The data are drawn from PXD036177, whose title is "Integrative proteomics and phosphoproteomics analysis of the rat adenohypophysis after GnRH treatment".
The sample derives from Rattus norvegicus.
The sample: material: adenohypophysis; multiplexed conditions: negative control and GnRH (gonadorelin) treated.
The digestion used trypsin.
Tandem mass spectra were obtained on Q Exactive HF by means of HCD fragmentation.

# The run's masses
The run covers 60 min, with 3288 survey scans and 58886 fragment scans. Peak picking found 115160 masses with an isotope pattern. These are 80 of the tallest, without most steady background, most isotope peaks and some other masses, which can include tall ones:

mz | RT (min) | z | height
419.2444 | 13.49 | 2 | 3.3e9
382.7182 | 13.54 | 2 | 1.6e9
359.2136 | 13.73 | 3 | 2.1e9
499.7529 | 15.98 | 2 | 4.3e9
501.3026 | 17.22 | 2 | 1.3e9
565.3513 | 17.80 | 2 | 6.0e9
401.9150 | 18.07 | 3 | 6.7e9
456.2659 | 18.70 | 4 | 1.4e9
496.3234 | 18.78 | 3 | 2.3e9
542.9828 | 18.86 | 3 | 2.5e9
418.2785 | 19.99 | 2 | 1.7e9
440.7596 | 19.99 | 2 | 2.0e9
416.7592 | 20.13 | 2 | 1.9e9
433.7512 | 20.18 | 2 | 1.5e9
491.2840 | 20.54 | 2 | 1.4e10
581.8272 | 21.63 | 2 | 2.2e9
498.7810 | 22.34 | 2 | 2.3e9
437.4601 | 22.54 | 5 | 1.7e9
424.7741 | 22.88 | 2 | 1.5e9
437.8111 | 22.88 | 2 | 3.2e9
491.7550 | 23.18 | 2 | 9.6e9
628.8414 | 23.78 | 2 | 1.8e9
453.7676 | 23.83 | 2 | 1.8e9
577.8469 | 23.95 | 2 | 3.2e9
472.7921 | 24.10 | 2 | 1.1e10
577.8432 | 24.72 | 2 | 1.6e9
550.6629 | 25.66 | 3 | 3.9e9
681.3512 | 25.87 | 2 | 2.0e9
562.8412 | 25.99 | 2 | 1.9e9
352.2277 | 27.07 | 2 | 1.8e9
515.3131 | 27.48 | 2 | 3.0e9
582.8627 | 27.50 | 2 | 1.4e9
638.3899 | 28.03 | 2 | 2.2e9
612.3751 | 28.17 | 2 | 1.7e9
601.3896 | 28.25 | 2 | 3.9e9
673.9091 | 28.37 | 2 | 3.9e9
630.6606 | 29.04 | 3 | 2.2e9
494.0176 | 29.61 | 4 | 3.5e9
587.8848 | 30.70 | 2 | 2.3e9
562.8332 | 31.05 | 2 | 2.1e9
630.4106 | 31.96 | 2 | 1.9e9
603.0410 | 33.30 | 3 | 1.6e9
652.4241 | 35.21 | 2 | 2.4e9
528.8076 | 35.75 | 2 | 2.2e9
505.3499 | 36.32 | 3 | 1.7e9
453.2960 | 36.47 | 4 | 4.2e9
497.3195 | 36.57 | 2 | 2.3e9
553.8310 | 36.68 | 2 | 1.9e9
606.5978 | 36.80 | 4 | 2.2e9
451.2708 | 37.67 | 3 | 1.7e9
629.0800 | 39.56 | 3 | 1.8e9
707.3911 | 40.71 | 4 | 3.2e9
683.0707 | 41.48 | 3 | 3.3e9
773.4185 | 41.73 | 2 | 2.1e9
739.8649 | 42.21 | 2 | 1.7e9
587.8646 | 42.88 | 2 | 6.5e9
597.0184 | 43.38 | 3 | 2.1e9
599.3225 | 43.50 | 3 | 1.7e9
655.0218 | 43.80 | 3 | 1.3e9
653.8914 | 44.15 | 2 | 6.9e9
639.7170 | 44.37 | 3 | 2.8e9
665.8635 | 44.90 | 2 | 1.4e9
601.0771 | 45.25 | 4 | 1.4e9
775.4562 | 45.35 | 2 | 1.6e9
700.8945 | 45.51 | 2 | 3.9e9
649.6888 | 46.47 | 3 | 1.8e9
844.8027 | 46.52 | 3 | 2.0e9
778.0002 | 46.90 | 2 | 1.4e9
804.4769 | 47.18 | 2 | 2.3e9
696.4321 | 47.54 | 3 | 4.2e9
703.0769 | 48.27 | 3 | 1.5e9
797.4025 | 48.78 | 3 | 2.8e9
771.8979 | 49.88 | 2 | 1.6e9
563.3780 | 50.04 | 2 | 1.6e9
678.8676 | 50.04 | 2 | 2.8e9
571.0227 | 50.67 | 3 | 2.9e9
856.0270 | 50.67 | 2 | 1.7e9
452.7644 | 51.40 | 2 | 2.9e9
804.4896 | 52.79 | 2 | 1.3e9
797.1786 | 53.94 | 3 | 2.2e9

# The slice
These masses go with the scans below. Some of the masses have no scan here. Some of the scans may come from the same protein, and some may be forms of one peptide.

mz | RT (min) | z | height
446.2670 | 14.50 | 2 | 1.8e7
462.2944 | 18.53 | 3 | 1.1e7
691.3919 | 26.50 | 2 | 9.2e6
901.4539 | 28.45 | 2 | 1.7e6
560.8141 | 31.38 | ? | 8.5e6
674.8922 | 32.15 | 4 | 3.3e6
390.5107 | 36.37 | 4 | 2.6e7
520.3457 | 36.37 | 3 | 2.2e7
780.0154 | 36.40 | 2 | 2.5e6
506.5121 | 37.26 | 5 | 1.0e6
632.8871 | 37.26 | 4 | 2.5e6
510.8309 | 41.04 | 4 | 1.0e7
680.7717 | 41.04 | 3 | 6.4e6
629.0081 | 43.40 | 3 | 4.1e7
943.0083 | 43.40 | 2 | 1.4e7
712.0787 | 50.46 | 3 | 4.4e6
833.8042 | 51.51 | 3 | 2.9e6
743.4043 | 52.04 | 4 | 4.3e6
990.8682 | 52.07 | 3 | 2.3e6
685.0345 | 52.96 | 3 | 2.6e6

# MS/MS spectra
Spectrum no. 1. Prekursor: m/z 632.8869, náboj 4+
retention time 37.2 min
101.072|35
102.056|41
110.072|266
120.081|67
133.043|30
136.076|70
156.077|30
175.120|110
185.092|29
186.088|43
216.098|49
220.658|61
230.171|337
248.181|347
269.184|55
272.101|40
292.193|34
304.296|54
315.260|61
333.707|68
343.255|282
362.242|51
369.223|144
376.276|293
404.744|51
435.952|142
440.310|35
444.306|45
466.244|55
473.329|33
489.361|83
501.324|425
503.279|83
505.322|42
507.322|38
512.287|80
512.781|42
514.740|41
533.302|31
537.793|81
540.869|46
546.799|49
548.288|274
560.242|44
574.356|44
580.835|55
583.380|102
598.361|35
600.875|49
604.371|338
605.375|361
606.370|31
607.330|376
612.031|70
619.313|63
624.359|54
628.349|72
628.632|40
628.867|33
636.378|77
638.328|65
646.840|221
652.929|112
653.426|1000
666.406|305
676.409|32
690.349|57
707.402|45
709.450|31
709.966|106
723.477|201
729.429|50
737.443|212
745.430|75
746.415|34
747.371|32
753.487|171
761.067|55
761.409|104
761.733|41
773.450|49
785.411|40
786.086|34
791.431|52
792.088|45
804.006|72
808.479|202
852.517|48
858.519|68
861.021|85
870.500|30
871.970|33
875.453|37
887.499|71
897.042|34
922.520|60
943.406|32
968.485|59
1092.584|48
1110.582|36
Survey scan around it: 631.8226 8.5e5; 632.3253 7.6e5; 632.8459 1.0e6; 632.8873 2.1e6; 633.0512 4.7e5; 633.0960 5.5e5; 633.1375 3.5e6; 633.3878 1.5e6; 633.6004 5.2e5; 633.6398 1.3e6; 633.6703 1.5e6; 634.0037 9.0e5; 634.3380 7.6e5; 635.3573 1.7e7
Marked peaks: y1 +K(tmt) at 376.276, y2 +L at 489.361, y4 +PH at 723.477, y4(2+) at 362.242, y5(2+) +K(tmt) at 540.869, y7(2+) +PQ at 653.426, y7(3+) at 435.952, y8(2+) +L at 709.966, y9(2+) +S at 753.487, y10(2+) +T at 804.006, y11(2+) +N at 861.021, y11(3+) at 574.356, y16(3+) at 729.429, b1 +(tmt)-L at 343.255, b2 +P at 440.310, b4 +PE at 666.406, b5 +A at 737.443, b6 +A at 808.479, b7 +N at 922.520, y11-NH3(2+) at 852.517, b9-H2O at 1092.584, a1 at 315.260, a5 at 709.450, precursor-NH3(4+) at 628.632, PQK(tmt) internal at 583.380, Q immonium at 101.072, E immonium at 102.056, H immonium at 110.072, intact tag at 230.171
Peptide: (tmt)-LPPEAANTSLPQK(tmt)PHLK(tmt) (high)
Source protein: Activating transcription factor 7 interacting protein (Atf7ip, A0A8I5ZNS2)

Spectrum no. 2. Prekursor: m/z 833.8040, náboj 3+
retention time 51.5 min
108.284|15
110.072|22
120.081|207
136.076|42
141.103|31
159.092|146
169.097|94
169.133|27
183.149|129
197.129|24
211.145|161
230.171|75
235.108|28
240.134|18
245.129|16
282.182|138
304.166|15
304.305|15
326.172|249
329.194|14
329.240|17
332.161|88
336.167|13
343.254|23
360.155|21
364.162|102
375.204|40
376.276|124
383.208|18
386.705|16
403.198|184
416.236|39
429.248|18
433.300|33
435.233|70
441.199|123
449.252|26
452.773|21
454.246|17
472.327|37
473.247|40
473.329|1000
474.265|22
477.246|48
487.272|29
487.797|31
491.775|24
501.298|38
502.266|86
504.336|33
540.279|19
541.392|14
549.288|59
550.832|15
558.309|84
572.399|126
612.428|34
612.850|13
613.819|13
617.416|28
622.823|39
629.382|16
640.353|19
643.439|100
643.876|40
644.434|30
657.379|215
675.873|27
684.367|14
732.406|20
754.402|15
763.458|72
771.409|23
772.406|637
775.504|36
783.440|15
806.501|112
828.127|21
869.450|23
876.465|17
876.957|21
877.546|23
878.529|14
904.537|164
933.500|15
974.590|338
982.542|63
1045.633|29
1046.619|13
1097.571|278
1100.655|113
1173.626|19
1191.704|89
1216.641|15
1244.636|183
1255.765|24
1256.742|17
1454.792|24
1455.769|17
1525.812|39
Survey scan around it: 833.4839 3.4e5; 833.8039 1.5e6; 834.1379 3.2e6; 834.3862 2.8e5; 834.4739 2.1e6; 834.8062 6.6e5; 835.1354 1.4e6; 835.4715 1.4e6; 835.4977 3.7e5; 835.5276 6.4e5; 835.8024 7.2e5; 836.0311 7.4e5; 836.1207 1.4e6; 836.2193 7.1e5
Marked peaks: y1 +K(tmt) at 376.276, y2 +P at 473.329, y3 +V at 572.399, y4 +A at 643.439, y5 +Y at 806.501, y7 +PA at 974.590, y7(2+) at 487.797, y8 +A at 1045.633, y10 +PL at 1255.765, b2 +(tmt)-AD at 416.236, b3 +A at 487.272, b4 +A at 558.309, b5 +V at 657.379, b6 +D at 772.406, b8 +PI at 982.542, b9 +D at 1097.571, b10 +F at 1244.636, b13 +PLA at 1525.812, b6-H2O at 754.402, a5 at 629.382, a10 at 1216.641, precursor-NH3(3+) at 828.127, AP-CO internal at 141.103, AP internal at 169.097, VP-CO internal at 169.133, PI-CO internal at 183.149, VP internal at 197.129, PI internal at 211.145, AY internal at 235.108, APA internal at 240.134, FP internal at 245.129, PLA internal at 282.182, DPI internal at 326.172, PAY internal at 332.161, DFP internal at 360.155, APAY internal at 403.198, FPLA internal at 429.248, DPID internal at 441.199, PAYAV internal at 502.266, F immonium at 120.081, Y immonium at 136.076, intact tag at 230.171
Peptide: (tmt)-ADAAVDPIDFPLAPAYAVPK(tmt) (high)
Source protein: Acetyl-CoA acetyltransferase, mitochondrial (Acat1, P17764)

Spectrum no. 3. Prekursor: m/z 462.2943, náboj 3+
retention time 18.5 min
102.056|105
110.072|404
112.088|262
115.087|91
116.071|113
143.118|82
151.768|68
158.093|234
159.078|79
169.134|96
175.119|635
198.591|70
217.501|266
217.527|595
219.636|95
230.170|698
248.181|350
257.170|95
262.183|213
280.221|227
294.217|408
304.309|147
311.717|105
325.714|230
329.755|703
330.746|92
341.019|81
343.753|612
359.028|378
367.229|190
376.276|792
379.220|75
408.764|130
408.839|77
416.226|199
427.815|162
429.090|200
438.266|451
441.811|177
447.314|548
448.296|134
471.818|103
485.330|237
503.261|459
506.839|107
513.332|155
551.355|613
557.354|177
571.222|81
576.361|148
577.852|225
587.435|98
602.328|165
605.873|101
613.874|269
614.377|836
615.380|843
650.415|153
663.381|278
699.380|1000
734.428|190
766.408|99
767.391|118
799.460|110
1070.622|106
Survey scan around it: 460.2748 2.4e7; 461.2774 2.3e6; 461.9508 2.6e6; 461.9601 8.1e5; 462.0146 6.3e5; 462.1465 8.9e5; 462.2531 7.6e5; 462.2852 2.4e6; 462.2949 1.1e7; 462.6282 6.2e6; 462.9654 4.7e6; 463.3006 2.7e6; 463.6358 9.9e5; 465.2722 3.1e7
Marked peaks: y1 +R at 175.119, y4 +PSG at 416.226, y5 +S at 503.261, y6 +V at 602.328, y7 +P at 699.380, b1 +(tmt)-K(tmt) at 587.435, b1(2+) at 294.217, b2(2+) +V at 343.753, b4(2+) +PV at 441.811, b5(2+) +S at 485.330, b8(2+) +PSG at 605.873, y1-NH3 at 158.093, R-NH3 immonium at 112.088, intact tag at 230.170
Peptide: (tmt)-K(tmt)VPVSPSGR (high)
Source protein: Intraflagellar transport protein 140 homolog (Ift140, F1LY69)

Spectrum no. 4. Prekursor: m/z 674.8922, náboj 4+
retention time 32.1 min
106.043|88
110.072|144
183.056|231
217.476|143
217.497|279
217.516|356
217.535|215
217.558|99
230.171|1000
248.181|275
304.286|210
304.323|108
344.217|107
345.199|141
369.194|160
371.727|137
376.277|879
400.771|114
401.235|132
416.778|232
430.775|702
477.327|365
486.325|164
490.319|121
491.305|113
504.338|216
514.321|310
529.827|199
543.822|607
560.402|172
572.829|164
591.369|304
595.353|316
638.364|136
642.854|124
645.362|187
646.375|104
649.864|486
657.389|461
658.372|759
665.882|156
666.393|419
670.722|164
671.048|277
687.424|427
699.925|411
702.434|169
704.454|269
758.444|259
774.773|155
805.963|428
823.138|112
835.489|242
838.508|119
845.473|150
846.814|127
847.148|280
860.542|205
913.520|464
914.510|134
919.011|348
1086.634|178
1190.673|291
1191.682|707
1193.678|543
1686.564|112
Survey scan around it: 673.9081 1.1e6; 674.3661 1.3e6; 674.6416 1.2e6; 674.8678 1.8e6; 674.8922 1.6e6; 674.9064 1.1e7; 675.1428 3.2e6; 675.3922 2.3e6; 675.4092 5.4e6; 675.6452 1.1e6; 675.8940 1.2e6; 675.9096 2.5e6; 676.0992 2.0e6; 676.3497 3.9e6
Marked peaks: y1 +K(tmt) at 376.277, y2 +D at 491.305, y4 +PV at 687.424, y4(2+) at 344.217, y6 +PE at 913.520, y8(2+) +QK(tmt) at 699.925, y10(2+) +PD at 805.963, y12(2+) +PE at 919.011, b3 +(tmt)-K(tmt)SW at 860.542, b3(2+) at 430.775, b5 +PE at 1086.634, b5(2+) at 543.822, b7(2+) +PD at 649.864, b9(3+) +QK(tmt) at 595.353, b11(3+) +PE at 670.722, intact tag at 230.171
Peptide: (tmt)-K(tmt)SWPEPDQK(tmt)PEPVDK(tmt) (high)
Source protein: Ubiquitin-like 7 (Ubl7, A0A8I5ZWS3)

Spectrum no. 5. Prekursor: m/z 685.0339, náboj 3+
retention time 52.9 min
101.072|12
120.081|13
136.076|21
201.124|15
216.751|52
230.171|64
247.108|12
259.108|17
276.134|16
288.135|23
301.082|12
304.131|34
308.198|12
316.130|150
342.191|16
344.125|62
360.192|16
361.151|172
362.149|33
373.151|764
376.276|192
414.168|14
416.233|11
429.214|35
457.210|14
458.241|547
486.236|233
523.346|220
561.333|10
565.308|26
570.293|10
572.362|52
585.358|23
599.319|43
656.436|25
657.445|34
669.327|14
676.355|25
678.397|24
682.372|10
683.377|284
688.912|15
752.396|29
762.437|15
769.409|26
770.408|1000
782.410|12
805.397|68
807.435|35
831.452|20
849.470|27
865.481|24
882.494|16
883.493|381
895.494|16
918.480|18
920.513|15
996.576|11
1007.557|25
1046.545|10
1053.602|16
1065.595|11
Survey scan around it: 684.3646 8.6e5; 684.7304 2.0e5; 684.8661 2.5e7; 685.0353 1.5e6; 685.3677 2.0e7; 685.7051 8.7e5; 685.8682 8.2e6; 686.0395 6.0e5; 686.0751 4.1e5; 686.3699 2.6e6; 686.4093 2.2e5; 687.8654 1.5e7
Marked peaks: y4 at 565.308, y5 +L at 678.397, y6 +E at 807.435, y7 +L at 920.513, y8 +S at 1007.557, y11(2+) +DLQ at 682.372, b3 +(tmt)-MLS at 561.333, b5 +ED at 805.397, b6 +L at 918.480, b7 +Q at 1046.545, Q immonium at 101.072, Y immonium at 136.076, intact tag at 230.171
Peptide: (tmt)-MLSEDLQSLELYINR (fairly high)
Source protein: Intraflagellar transport protein 140 homolog (Ift140, F1LY69)

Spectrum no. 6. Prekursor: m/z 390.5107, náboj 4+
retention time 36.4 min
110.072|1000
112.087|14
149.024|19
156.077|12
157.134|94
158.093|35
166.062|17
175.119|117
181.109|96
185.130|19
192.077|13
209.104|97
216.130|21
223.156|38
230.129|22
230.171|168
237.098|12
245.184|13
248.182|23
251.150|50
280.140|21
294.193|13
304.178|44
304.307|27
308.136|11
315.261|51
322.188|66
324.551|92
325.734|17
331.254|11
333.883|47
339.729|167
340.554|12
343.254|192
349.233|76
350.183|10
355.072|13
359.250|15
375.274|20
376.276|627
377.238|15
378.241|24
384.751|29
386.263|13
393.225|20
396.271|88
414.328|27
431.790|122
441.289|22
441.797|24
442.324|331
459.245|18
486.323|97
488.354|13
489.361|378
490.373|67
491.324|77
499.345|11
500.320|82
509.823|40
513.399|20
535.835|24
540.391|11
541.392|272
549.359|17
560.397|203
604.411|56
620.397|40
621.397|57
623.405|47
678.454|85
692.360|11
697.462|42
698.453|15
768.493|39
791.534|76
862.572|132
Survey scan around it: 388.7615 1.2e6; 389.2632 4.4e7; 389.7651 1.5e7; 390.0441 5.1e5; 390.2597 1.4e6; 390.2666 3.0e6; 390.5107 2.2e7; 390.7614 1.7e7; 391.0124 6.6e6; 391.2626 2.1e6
Marked peaks: y1 +K(tmt) at 376.276, y2 +L at 489.361, y2(2+) at 245.184, y3 +A at 560.397, y4 +H at 697.462, y4(2+) at 349.233, y5 +A at 768.493, y5(2+) at 384.751, y6(2+) +L at 441.289, y7(2+) +H at 509.823, b1 +(tmt)-I at 343.254, b2 +V at 442.324, b3 +V at 541.392, b4 +H at 678.454, b4(2+) at 339.729, b5 +L at 791.534, b5(2+) at 396.271, b6 +A at 862.572, b6(2+) at 431.790, b7(2+) +H at 500.320, b7(3+) at 333.883, b8(2+) +A at 535.835, y1-NH3 at 359.250, a1 at 315.261, a2 at 414.328, a3 at 513.399, LA-CO internal at 157.134, AH-CO internal at 181.109, LA internal at 185.130, AH internal at 209.104, HL-CO internal at 223.156, HL internal at 251.150, AHA internal at 280.140, HLA internal at 322.188, LAHA internal at 393.225, HLAH internal at 459.245, H immonium at 110.072, intact tag at 230.171
Peptide: (tmt)-IVVHLAHALK(tmt) (high)
Source protein: Acetyl-CoA acetyltransferase, mitochondrial (Acat1, P17764)

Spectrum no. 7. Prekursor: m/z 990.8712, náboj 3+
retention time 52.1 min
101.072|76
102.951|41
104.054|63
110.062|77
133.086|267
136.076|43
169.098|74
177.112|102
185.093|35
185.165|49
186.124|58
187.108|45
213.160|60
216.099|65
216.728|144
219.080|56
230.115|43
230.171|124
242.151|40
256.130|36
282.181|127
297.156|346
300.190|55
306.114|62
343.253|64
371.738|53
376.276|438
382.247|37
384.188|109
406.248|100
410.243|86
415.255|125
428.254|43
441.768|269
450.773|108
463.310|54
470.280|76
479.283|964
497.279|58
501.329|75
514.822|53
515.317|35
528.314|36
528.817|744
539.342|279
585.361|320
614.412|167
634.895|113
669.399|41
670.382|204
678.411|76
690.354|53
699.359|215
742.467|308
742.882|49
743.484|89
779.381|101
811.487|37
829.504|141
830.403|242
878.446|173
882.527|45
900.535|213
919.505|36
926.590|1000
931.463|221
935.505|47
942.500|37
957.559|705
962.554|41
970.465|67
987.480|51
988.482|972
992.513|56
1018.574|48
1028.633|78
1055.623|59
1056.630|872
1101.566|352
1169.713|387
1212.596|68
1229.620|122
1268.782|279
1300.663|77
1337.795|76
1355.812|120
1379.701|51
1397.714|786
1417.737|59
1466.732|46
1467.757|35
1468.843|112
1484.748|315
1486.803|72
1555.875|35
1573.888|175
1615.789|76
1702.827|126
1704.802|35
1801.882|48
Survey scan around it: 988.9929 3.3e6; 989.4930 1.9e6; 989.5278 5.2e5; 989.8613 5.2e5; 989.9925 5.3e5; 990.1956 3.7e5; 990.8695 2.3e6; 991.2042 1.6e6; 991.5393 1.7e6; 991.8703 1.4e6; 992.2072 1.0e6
Marked peaks: y1 +K(tmt) at 376.276, y2 +Y at 539.342, y3 +M at 670.382, y4 +C(cam) at 830.403, y5 +T at 931.463, y6 +G at 988.482, y7 +L at 1101.566, y8 +Q at 1229.620, y9 +A at 1300.663, y10 +P at 1397.714, y10(2+) at 699.359, y11 +S at 1484.748, y11(2+) at 742.882, y12 +M at 1615.789, y13 +S at 1702.827, y14 +V at 1801.882, b1 +(tmt)-I at 343.253, b3 +SA at 501.329, b4 +L at 614.412, b5 +Q at 742.467, b6 +S at 829.504, b7 +A at 900.535, b8 +G at 957.559, b9 +V at 1056.630, b10 +I at 1169.713, b11 +V at 1268.782, b12 +S at 1355.812, b14 +MS at 1573.888, y6-H2O at 970.465, y8-NH3 at 1212.596, y10-H2O at 1379.701, y10-H2O(2+) at 690.354, y11-H2O at 1466.732, b6-H2O at 811.487, b7-H2O at 882.527, b12-H2O at 1337.795, b13-H2O at 1468.843, b14-H2O at 1555.875, a9 at 1028.633, PA internal at 169.098, SP internal at 185.093, VI-CO internal at 185.165, VS internal at 187.108, VI internal at 213.160, QS internal at 216.099, SM internal at 219.080, LQ internal at 242.151, SPA internal at 256.130, IVS-H2O internal at 282.181, PAQ internal at 297.156, IVS internal at 300.190, SMS internal at 306.114, SPAQ internal at 384.188, PAQL internal at 410.243, Q immonium at 101.072, M immonium at 104.054, Y immonium at 136.076, intact tag at 230.171
Peptide: (tmt)-ISALQSAGVIVSMSPAQLGTC(cam)MYK(tmt) (high)
Source protein: Succinate--CoA ligase [ADP/GDP-forming] subunit alpha, mitochondrial (Suclg1, P13086)

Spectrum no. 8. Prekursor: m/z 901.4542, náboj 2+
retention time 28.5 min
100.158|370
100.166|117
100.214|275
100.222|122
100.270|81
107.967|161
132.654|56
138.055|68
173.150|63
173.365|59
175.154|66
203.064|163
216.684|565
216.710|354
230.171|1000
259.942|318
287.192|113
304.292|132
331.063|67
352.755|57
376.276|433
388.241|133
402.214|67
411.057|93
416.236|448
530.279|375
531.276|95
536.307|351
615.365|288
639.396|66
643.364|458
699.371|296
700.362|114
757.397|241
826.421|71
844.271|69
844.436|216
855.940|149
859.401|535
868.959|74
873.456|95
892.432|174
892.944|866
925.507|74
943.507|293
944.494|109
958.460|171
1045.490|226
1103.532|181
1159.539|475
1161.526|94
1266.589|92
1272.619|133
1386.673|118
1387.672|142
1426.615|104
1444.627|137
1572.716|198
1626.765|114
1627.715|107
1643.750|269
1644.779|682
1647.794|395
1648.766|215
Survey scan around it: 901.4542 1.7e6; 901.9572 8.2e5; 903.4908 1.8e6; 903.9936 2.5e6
Marked peaks: y1 +K(tmt) at 376.276, y2 +C(cam) at 536.307, y3 +Y at 699.371, y4 +C(cam) at 859.401, y5 +V at 958.460, y6 +S at 1045.490, y7 +N at 1159.539, y8 +I at 1272.619, y9 +N at 1386.673, b1 +(tmt)-G at 287.192, b2 +E at 416.236, b3 +N at 530.279, b4 +I at 643.364, b5 +N at 757.397, b6 +S at 844.436, b7 +V at 943.507, b8 +C(cam) at 1103.532, b9 +Y at 1266.589, b10 +C(cam) at 1426.615, b6-H2O at 826.421, b7-H2O at 925.507, a2 at 388.241, a4 at 615.365, precursor-H2O(2+) at 892.432, precursor-NH3(2+) at 892.944, intact tag at 230.171, y9 13C at 1387.672
Peptide: (tmt)-GENINSVC(cam)YC(cam)K(tmt) (high)
Source protein: Intraflagellar transport protein 140 homolog (Ift140, F1LY69)

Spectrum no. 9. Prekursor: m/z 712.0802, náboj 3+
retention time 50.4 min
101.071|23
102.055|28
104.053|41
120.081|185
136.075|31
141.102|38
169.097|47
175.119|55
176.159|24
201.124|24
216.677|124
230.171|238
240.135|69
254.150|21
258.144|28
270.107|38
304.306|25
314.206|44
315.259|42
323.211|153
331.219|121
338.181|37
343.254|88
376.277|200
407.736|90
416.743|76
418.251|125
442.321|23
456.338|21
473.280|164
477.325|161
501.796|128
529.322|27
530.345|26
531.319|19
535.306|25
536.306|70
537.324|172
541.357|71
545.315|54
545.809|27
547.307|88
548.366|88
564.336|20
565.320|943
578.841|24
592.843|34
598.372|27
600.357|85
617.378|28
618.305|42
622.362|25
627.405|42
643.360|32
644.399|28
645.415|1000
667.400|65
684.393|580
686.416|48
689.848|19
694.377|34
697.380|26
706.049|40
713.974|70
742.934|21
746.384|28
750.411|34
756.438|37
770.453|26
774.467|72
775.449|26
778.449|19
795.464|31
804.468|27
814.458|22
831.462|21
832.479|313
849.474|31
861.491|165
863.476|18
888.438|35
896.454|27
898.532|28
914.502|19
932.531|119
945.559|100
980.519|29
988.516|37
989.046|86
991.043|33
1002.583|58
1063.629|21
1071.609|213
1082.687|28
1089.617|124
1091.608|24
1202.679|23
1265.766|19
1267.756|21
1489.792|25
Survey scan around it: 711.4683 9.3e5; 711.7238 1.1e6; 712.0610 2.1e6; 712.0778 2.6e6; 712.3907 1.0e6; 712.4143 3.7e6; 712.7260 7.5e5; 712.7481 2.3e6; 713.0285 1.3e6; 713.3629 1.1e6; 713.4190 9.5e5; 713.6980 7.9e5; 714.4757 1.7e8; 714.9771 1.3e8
Marked peaks: y1 +K(tmt) at 376.277, y2 +T at 477.325, y3 +A at 548.366, y4 +P at 645.415, y4(2+) at 323.211, y5 +Q(deam) at 774.467, y6 +S at 861.491, y7 +A at 932.531, b1 +(tmt)-T at 331.219, b3 +PI at 541.357, b4 +G at 598.372, b6 +SF at 832.479, b7 +L at 945.559, b8 +G at 1002.583, b9 +S at 1089.617, y3-H2O at 530.345, y4-H2O at 627.405, y4-H2O(2+) at 314.206, y11-NH3(2+) at 643.360, b5-H2O at 667.400, b9-H2O at 1071.609, PA-CO internal at 141.102, PA internal at 169.097, SL internal at 201.124, IGS-H2O internal at 240.135, IGS internal at 258.144, F immonium at 120.081, intact tag at 230.171
Peptide: (tmt)-TPIGSFLGSLASQ(deam)PATK(tmt) (high)
Source protein: Acetyl-CoA acetyltransferase, mitochondrial (Acat1, P17764)

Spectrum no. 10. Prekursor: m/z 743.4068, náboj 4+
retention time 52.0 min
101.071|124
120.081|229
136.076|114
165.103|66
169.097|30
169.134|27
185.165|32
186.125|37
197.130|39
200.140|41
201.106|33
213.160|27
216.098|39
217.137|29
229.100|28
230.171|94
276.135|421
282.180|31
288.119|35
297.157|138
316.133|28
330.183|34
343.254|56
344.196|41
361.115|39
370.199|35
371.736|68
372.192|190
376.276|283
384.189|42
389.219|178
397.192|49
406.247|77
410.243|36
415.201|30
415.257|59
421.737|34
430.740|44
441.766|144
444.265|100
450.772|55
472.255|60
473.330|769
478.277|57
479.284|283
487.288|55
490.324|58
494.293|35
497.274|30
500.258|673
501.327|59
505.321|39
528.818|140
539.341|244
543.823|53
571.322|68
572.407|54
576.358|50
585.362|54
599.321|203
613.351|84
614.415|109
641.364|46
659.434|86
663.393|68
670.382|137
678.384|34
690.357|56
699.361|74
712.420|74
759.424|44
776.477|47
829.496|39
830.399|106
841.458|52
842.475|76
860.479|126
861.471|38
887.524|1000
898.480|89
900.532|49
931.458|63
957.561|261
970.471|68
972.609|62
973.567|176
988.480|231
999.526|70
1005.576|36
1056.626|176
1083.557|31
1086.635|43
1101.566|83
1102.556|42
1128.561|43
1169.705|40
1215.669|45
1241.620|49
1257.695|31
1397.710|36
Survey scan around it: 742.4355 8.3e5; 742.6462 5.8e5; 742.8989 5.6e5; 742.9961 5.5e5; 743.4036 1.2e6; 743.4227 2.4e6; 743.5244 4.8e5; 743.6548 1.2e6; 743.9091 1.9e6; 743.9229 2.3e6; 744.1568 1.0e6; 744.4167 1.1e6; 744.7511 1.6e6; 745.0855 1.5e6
The same neutral mass as scan 7, at another charge and at about the same time. Recurring here: scan 7's y2, y3, y4, y5, y6, y7, y10 and y10(2+).
Marked peaks: y1 +K(tmt) at 376.276, y2 +Y at 539.341, y3 +M at 670.382, y4 +C(cam) at 830.399, y5 +T at 931.458, y6 +G at 988.480, y7 +L at 1101.566, y10 +PAQ at 1397.710, y10(2+) at 699.361, b1 +(tmt)-I at 343.254, b3 +SA at 501.327, b4 +L at 614.415, b6 +QS at 829.496, b7 +A at 900.532, b8 +G at 957.561, b9 +V at 1056.626, b10 +I at 1169.705, y6-H2O at 970.471, y7-H2O at 1083.557, y10-H2O(2+) at 690.357, a3 at 473.330, SAG internal at 216.098, PAQ internal at 297.157, MSP internal at 316.133, SPAQ internal at 384.189, PAQL internal at 410.243, Q immonium at 101.071, Y immonium at 136.076, intact tag at 230.171
Peptide: (tmt)-ISALQSAGVIVSMSPAQLGTC(cam)MYK(tmt) (high)
Source protein: Succinate--CoA ligase [ADP/GDP-forming] subunit alpha, mitochondrial (Suclg1, P13086)

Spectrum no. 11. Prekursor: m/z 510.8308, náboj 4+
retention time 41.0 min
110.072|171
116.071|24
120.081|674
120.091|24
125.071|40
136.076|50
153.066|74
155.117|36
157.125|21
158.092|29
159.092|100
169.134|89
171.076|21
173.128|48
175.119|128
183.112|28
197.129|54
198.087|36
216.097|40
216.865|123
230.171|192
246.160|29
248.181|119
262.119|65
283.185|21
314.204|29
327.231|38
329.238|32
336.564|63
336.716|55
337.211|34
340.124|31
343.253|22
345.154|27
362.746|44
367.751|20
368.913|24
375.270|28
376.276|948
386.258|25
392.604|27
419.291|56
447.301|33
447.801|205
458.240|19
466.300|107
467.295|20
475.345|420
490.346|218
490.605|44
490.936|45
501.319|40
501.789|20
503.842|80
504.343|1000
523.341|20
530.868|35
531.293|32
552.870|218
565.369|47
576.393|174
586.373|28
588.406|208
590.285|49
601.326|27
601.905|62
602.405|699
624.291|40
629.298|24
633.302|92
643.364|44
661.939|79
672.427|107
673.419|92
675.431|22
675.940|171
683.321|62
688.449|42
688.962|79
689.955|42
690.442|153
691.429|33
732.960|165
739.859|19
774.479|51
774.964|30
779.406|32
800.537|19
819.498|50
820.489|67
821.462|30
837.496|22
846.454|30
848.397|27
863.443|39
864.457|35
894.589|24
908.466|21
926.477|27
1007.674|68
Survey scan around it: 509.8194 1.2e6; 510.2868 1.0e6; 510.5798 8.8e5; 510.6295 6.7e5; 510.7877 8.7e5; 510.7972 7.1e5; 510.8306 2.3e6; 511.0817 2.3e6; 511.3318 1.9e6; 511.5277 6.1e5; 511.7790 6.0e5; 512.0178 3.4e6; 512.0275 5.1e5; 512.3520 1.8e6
Marked peaks: y1 +K(tmt) at 376.276, y2 +V at 475.345, y3 +T at 576.393, y4 +N at 690.442, y5 +F at 837.496, b2(2+) +(tmt)-K(tmt)H at 362.746, b3(2+) +L at 419.291, b4 +G at 894.589, b4(2+) at 447.801, b5 +L at 1007.674, b5(2+) at 504.343, b5(3+) at 336.564, b6(2+) +P at 552.870, b6(3+) at 368.913, b7(2+) +V at 602.405, b8(2+) +F at 675.940, b9(2+) +N at 732.960, y4-H2O at 672.427, y4-NH3 at 673.419, y4-H2O(2+) at 336.716, y4-NH3(2+) at 337.211, y5-H2O at 819.498, y5-NH3 at 820.489, b10-H2O(2+) at 774.479, b10-NH3(2+) at 774.964, PV-CO internal at 169.134, PV internal at 197.129, NT-H2O internal at 198.087, NT internal at 216.097, FN internal at 262.119, PVFN internal at 458.240, H immonium at 110.072, F immonium at 120.081, intact tag at 230.171
Peptide: (tmt)-K(tmt)HLGLPVFNTVK(tmt) (high)
Source protein: Succinate--CoA ligase [ADP/GDP-forming] subunit alpha, mitochondrial (Suclg1, P13086)

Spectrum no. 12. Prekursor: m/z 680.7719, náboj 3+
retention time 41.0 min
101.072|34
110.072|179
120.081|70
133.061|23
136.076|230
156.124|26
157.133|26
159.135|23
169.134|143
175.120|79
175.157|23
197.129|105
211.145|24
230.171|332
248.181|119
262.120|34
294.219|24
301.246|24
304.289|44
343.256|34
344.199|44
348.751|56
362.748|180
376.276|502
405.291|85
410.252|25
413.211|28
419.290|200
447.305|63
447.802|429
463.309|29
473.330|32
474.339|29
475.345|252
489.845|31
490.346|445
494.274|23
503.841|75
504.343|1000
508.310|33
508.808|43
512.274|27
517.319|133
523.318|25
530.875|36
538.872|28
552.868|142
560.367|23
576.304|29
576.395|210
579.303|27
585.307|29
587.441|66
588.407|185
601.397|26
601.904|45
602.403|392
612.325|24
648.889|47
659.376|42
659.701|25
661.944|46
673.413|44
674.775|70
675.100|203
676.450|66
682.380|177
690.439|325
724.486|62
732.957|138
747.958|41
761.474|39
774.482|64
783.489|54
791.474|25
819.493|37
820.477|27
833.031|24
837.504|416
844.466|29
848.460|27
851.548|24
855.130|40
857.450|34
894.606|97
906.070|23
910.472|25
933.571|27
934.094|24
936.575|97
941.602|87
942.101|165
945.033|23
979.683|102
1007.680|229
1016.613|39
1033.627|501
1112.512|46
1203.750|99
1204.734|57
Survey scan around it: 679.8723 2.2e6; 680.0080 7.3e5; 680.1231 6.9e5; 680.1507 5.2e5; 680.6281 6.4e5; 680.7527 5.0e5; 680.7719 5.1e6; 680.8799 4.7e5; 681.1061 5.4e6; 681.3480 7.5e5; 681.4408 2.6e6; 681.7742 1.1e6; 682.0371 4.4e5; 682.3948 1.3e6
The same neutral mass as scan 11, in a different charge state and at about the same time. Recurring here: that scan's b6(2+), b7(2+), b9(2+), y1, y2, y3, y4 and y5.
Marked peaks: y1 +K(tmt) at 376.276, y2 +V at 475.345, y3 +T at 576.395, y4 +N at 690.439, y5 +F at 837.504, y6 +V at 936.575, y7 +P at 1033.627, y7(2+) at 517.319, y9 +GL at 1203.750, b1(2+) +(tmt)-K(tmt) at 294.219, b2 +H at 724.486, b2(2+) at 362.748, b3(2+) +L at 419.290, b4 +G at 894.606, b4(2+) at 447.802, b5 +L at 1007.680, b5(2+) at 504.343, b6(2+) +P at 552.868, b7(2+) +V at 602.403, b9(2+) +FN at 732.957, b10(2+) +T at 783.489, b11(2+) +V at 833.031, y4-NH3 at 673.413, y5-H2O at 819.493, y5-NH3 at 820.477, y5-H2O(2+) at 410.252, y7-NH3 at 1016.613, y7-H2O(2+) at 508.310, y7-NH3(2+) at 508.808, b10-H2O(2+) at 774.482, a5 at 979.683, precursor-H2O(3+) at 674.775, precursor-NH3(3+) at 675.100, PV-CO internal at 169.134, PV internal at 197.129, LP internal at 211.145, FN internal at 262.120, PVF internal at 344.199, H immonium at 110.072, F immonium at 120.081, intact tag at 230.171
Peptide: (tmt)-K(tmt)HLGLPVFNTVK(tmt) (high)
Source protein: Succinate--CoA ligase [ADP/GDP-forming] subunit alpha, mitochondrial (Suclg1, P13086)

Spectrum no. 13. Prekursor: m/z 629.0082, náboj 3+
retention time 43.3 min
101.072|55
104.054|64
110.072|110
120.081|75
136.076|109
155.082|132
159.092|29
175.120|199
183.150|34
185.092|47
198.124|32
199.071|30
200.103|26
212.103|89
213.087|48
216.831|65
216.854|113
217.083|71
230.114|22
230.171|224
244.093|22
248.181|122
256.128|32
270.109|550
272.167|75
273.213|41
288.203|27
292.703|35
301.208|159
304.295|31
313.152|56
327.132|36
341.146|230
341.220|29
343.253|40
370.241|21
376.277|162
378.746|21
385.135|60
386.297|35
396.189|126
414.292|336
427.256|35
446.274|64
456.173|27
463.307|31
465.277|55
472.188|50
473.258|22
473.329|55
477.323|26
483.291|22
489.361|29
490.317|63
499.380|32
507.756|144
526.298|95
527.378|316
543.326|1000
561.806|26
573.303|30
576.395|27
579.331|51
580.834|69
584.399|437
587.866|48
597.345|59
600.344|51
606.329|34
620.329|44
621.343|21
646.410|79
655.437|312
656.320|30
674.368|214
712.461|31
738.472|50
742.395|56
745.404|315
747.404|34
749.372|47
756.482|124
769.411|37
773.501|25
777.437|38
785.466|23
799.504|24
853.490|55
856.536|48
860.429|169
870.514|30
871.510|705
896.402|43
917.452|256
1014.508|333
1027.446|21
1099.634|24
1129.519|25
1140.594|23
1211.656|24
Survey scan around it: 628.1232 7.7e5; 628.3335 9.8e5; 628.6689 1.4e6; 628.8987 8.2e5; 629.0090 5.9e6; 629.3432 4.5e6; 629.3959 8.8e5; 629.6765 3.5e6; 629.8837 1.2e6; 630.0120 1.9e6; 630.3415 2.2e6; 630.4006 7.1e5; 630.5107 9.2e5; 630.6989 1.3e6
Marked peaks: y1 +R at 175.120, y2 +I at 288.203, y4 +GT at 446.274, y5 +P at 543.326, y5(2+) at 272.167, y6 +M at 674.368, y7 +A at 745.404, y8 +D at 860.429, y9 +G at 917.452, y10 +P at 1014.508, y10(2+) at 507.756, b1 +(tmt)-A at 301.208, b2 +L at 414.292, b3 +I at 527.378, b4 +G at 584.399, b5 +A at 655.437, b6 +T at 756.482, b7 +D at 871.510, b11 at 1211.656, y5-NH3 at 526.298, b6-H2O at 738.472, a1 at 273.213, a2 at 386.297, a3 at 499.380, PG internal at 155.082, DP-CO internal at 185.092, TD-H2O internal at 199.071, GAT-H2O internal at 212.103, DP internal at 213.087, TD internal at 217.083, GAT internal at 230.114, GDA internal at 244.093, PGT internal at 256.128, DPG internal at 270.109, PGDA internal at 341.146, DPGD internal at 385.135, PGDAM internal at 472.188, M immonium at 104.054, intact tag at 230.171
Peptide: (tmt)-ALIGATDPGDAMPGTIR (high)
Source protein: Nucleoside diphosphate kinase (Nme3, A6HCY6)

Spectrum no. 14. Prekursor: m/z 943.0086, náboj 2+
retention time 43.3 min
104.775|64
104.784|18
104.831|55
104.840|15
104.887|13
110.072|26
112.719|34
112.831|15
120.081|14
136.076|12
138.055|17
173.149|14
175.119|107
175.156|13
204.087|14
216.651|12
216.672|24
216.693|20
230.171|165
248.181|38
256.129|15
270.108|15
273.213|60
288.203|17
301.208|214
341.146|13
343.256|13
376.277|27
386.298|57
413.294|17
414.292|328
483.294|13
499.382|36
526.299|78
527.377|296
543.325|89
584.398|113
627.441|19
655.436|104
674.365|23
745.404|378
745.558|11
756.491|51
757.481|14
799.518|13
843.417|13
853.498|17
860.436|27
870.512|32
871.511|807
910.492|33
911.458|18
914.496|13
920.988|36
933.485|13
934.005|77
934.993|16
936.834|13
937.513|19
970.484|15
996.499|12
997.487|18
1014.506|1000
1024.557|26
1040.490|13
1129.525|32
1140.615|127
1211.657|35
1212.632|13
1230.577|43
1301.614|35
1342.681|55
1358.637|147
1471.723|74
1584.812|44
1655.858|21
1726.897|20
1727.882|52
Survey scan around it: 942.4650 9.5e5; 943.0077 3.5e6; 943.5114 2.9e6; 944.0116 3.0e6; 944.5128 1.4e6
Same neutral mass as scan 13, at another charge and at about the same time. Shared peaks include scan 13's b11, y1, y2, y5, y6, y7, y8 and y10.
Marked peaks: y1 +R at 175.119, y2 +I at 288.203, y5 +PGT at 543.325, y6 +M at 674.365, y7 +A at 745.404, y8 +D at 860.436, y10 +PG at 1014.506, y11 +D at 1129.525, y12 +T at 1230.577, y13 +A at 1301.614, y14 +G at 1358.637, y15 +I at 1471.723, y16 +L at 1584.812, b1 +(tmt)-A at 301.208, b2 +L at 414.292, b3 +I at 527.377, b4 +G at 584.398, b5 +A at 655.436, b6 +T at 756.491, b7 +D at 871.511, b10 +PGD at 1140.615, b11 +A at 1211.657, b12 +M at 1342.681, y5-NH3 at 526.299, y10-H2O at 996.499, y10-NH3 at 997.487, b7-H2O at 853.498, a1 at 273.213, a2 at 386.298, a3 at 499.382, a5 at 627.441, precursor-H2O(2+) at 934.005, PGT internal at 256.129, DPG internal at 270.108, PGDA internal at 341.146, intact tag at 230.171
Peptide: (tmt)-ALIGATDPGDAMPGTIR (high)
Source protein: Nucleoside diphosphate kinase (Nme3, A6HCY6)

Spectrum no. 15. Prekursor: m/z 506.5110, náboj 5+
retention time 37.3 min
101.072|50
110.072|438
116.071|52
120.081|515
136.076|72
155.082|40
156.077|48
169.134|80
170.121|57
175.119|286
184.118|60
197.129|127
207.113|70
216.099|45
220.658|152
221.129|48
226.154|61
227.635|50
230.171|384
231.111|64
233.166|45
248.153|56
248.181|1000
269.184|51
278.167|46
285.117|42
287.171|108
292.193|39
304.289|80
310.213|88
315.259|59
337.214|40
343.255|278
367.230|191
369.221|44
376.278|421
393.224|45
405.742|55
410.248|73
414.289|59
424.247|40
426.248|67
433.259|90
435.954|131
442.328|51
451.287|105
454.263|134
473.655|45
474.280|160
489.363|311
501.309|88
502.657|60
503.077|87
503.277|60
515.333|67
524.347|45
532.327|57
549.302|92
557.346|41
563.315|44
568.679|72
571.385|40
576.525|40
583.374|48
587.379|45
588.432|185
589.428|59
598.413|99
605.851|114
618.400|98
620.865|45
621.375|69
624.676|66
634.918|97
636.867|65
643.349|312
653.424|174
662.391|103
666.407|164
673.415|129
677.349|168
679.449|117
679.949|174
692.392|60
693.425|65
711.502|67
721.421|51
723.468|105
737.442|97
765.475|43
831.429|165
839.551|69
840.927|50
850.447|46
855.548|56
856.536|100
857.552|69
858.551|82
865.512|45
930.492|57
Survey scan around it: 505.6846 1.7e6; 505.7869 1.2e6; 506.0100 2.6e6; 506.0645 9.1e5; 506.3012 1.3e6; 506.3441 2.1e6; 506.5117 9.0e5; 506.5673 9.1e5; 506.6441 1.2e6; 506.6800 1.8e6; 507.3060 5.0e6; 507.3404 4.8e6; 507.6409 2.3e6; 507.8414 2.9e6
The same neutral mass as scan 1, in a different charge state and at about the same time. Recurring here: scan 1's b1, b4, b5, y1, y2, y4, y7(2+) and y7(3+).
Marked peaks: y1 +K(tmt) at 376.278, y2 +L at 489.363, y4 +PH at 723.468, y7(2+) +PQK(tmt) at 653.424, y7(3+) at 435.954, y8(3+) +L at 473.655, y9(3+) +S at 502.657, b1 +(tmt)-L at 343.255, b4 +PPE at 666.407, b5 +A at 737.442, a1 at 315.259, PQK(tmt) internal at 583.374, Q immonium at 101.072, H immonium at 110.072, intact tag at 230.171
Peptide: (tmt)-LPPEAANTSLPQK(tmt)PHLK(tmt) (high)
Source protein: Activating transcription factor 7 interacting protein (Atf7ip, A0A8I5ZNS2)

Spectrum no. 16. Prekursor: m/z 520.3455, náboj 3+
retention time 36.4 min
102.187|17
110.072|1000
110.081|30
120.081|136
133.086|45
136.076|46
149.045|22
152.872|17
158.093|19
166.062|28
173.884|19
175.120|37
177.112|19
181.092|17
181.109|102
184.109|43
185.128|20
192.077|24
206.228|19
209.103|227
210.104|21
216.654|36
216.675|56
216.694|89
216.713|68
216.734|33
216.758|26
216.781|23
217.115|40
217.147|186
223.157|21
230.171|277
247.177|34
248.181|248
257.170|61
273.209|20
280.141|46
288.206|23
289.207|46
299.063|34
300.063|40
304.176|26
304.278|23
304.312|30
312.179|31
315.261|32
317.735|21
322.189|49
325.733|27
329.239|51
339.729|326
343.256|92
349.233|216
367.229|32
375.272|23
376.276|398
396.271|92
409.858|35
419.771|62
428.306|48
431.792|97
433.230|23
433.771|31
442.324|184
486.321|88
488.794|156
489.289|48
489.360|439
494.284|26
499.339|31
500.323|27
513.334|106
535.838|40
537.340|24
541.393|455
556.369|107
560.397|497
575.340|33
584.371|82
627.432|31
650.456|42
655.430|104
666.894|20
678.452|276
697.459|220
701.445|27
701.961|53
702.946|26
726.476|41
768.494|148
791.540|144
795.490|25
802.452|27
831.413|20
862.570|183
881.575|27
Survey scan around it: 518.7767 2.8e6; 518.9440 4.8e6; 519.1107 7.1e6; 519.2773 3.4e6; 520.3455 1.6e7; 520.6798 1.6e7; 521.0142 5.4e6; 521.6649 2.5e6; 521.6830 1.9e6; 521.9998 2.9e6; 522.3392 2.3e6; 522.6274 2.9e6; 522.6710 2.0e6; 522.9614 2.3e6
The same neutral mass as scan 6, in a different charge state and at about the same time. The peaks in common include scan 6's b7(2+), b8(2+), y1, y2, y3, y4, y4(2+) and y5.
Marked peaks: y1 +K(tmt) at 376.276, y2 +L at 489.360, y3 +A at 560.397, y4 +H at 697.459, y4(2+) at 349.233, y5 +A at 768.494, y6 +L at 881.575, b1 +(tmt)-I at 343.256, b2 +V at 442.324, b3 +V at 541.393, b4 +H at 678.452, b4(2+) at 339.729, b5 +L at 791.540, b5(2+) at 396.271, b6 +A at 862.570, b6(2+) at 431.792, b7(2+) +H at 500.323, b8(2+) +A at 535.838, a1 at 315.261, a4 at 650.456, AH-CO internal at 181.109, LA internal at 185.128, AH internal at 209.103, AHA internal at 280.141, HLA internal at 322.189, H immonium at 110.072, intact tag at 230.171
Peptide: (tmt)-IVVHLAHALK(tmt) (high)
Source protein: Acetyl-CoA acetyltransferase, mitochondrial (Acat1, P17764)

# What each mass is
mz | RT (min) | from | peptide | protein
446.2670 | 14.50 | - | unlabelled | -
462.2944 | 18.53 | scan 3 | (tmt)-K(tmt)VPVSPSGR | Ift140
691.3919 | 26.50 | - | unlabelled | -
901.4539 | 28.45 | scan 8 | (tmt)-GENINSVC(cam)YC(cam)K(tmt) | Ift140
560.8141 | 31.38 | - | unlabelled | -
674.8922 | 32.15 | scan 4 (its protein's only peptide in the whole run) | (tmt)-K(tmt)SWPEPDQK(tmt)PEPVDK(tmt) | Ubl7 (rests on one peptide)
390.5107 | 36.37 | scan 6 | (tmt)-IVVHLAHALK(tmt) | Acat1
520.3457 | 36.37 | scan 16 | (tmt)-IVVHLAHALK(tmt) | Acat1
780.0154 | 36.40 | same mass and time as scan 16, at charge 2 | (tmt)-IVVHLAHALK(tmt) | Acat1
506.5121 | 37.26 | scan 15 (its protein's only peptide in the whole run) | (tmt)-LPPEAANTSLPQK(tmt)PHLK(tmt) | Atf7ip (rests on one peptide)
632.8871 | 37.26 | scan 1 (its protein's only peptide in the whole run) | (tmt)-LPPEAANTSLPQK(tmt)PHLK(tmt) | Atf7ip (rests on one peptide)
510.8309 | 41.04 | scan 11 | (tmt)-K(tmt)HLGLPVFNTVK(tmt) | Suclg1
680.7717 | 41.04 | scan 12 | (tmt)-K(tmt)HLGLPVFNTVK(tmt) | Suclg1
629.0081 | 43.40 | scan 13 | (tmt)-ALIGATDPGDAMPGTIR | Nme3
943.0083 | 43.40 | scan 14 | (tmt)-ALIGATDPGDAMPGTIR | Nme3
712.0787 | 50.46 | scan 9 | (tmt)-TPIGSFLGSLASQ(deam)PATK(tmt) | Acat1
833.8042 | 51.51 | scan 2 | (tmt)-ADAAVDPIDFPLAPAYAVPK(tmt) | Acat1
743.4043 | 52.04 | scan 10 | (tmt)-ISALQSAGVIVSMSPAQLGTC(cam)MYK(tmt) | Suclg1
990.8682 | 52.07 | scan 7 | (tmt)-ISALQSAGVIVSMSPAQLGTC(cam)MYK(tmt) | Suclg1
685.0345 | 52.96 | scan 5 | (tmt)-MLSEDLQSLELYINR | Ift140

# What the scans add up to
- Scans 2, 6, 9 and 16: 3 peptides of Acetyl-CoA acetyltransferase, mitochondrial (Acat1, P17764). These scans cover residues 47-63, 313-332 and 391-400 of its 424 residues.
- Scans 3, 5 and 8: 3 peptides of Intraflagellar transport protein 140 homolog (Ift140, F1LY69). These scans cover residues 324-334, 353-361 and 938-952 of its 1463 residues.
- Scans 7, 10, 11 and 12: 2 peptides of Succinate--CoA ligase [ADP/GDP-forming] subunit alpha, mitochondrial (Suclg1, P13086). These scans cover residues 94-105 and 315-338 of its 346 residues.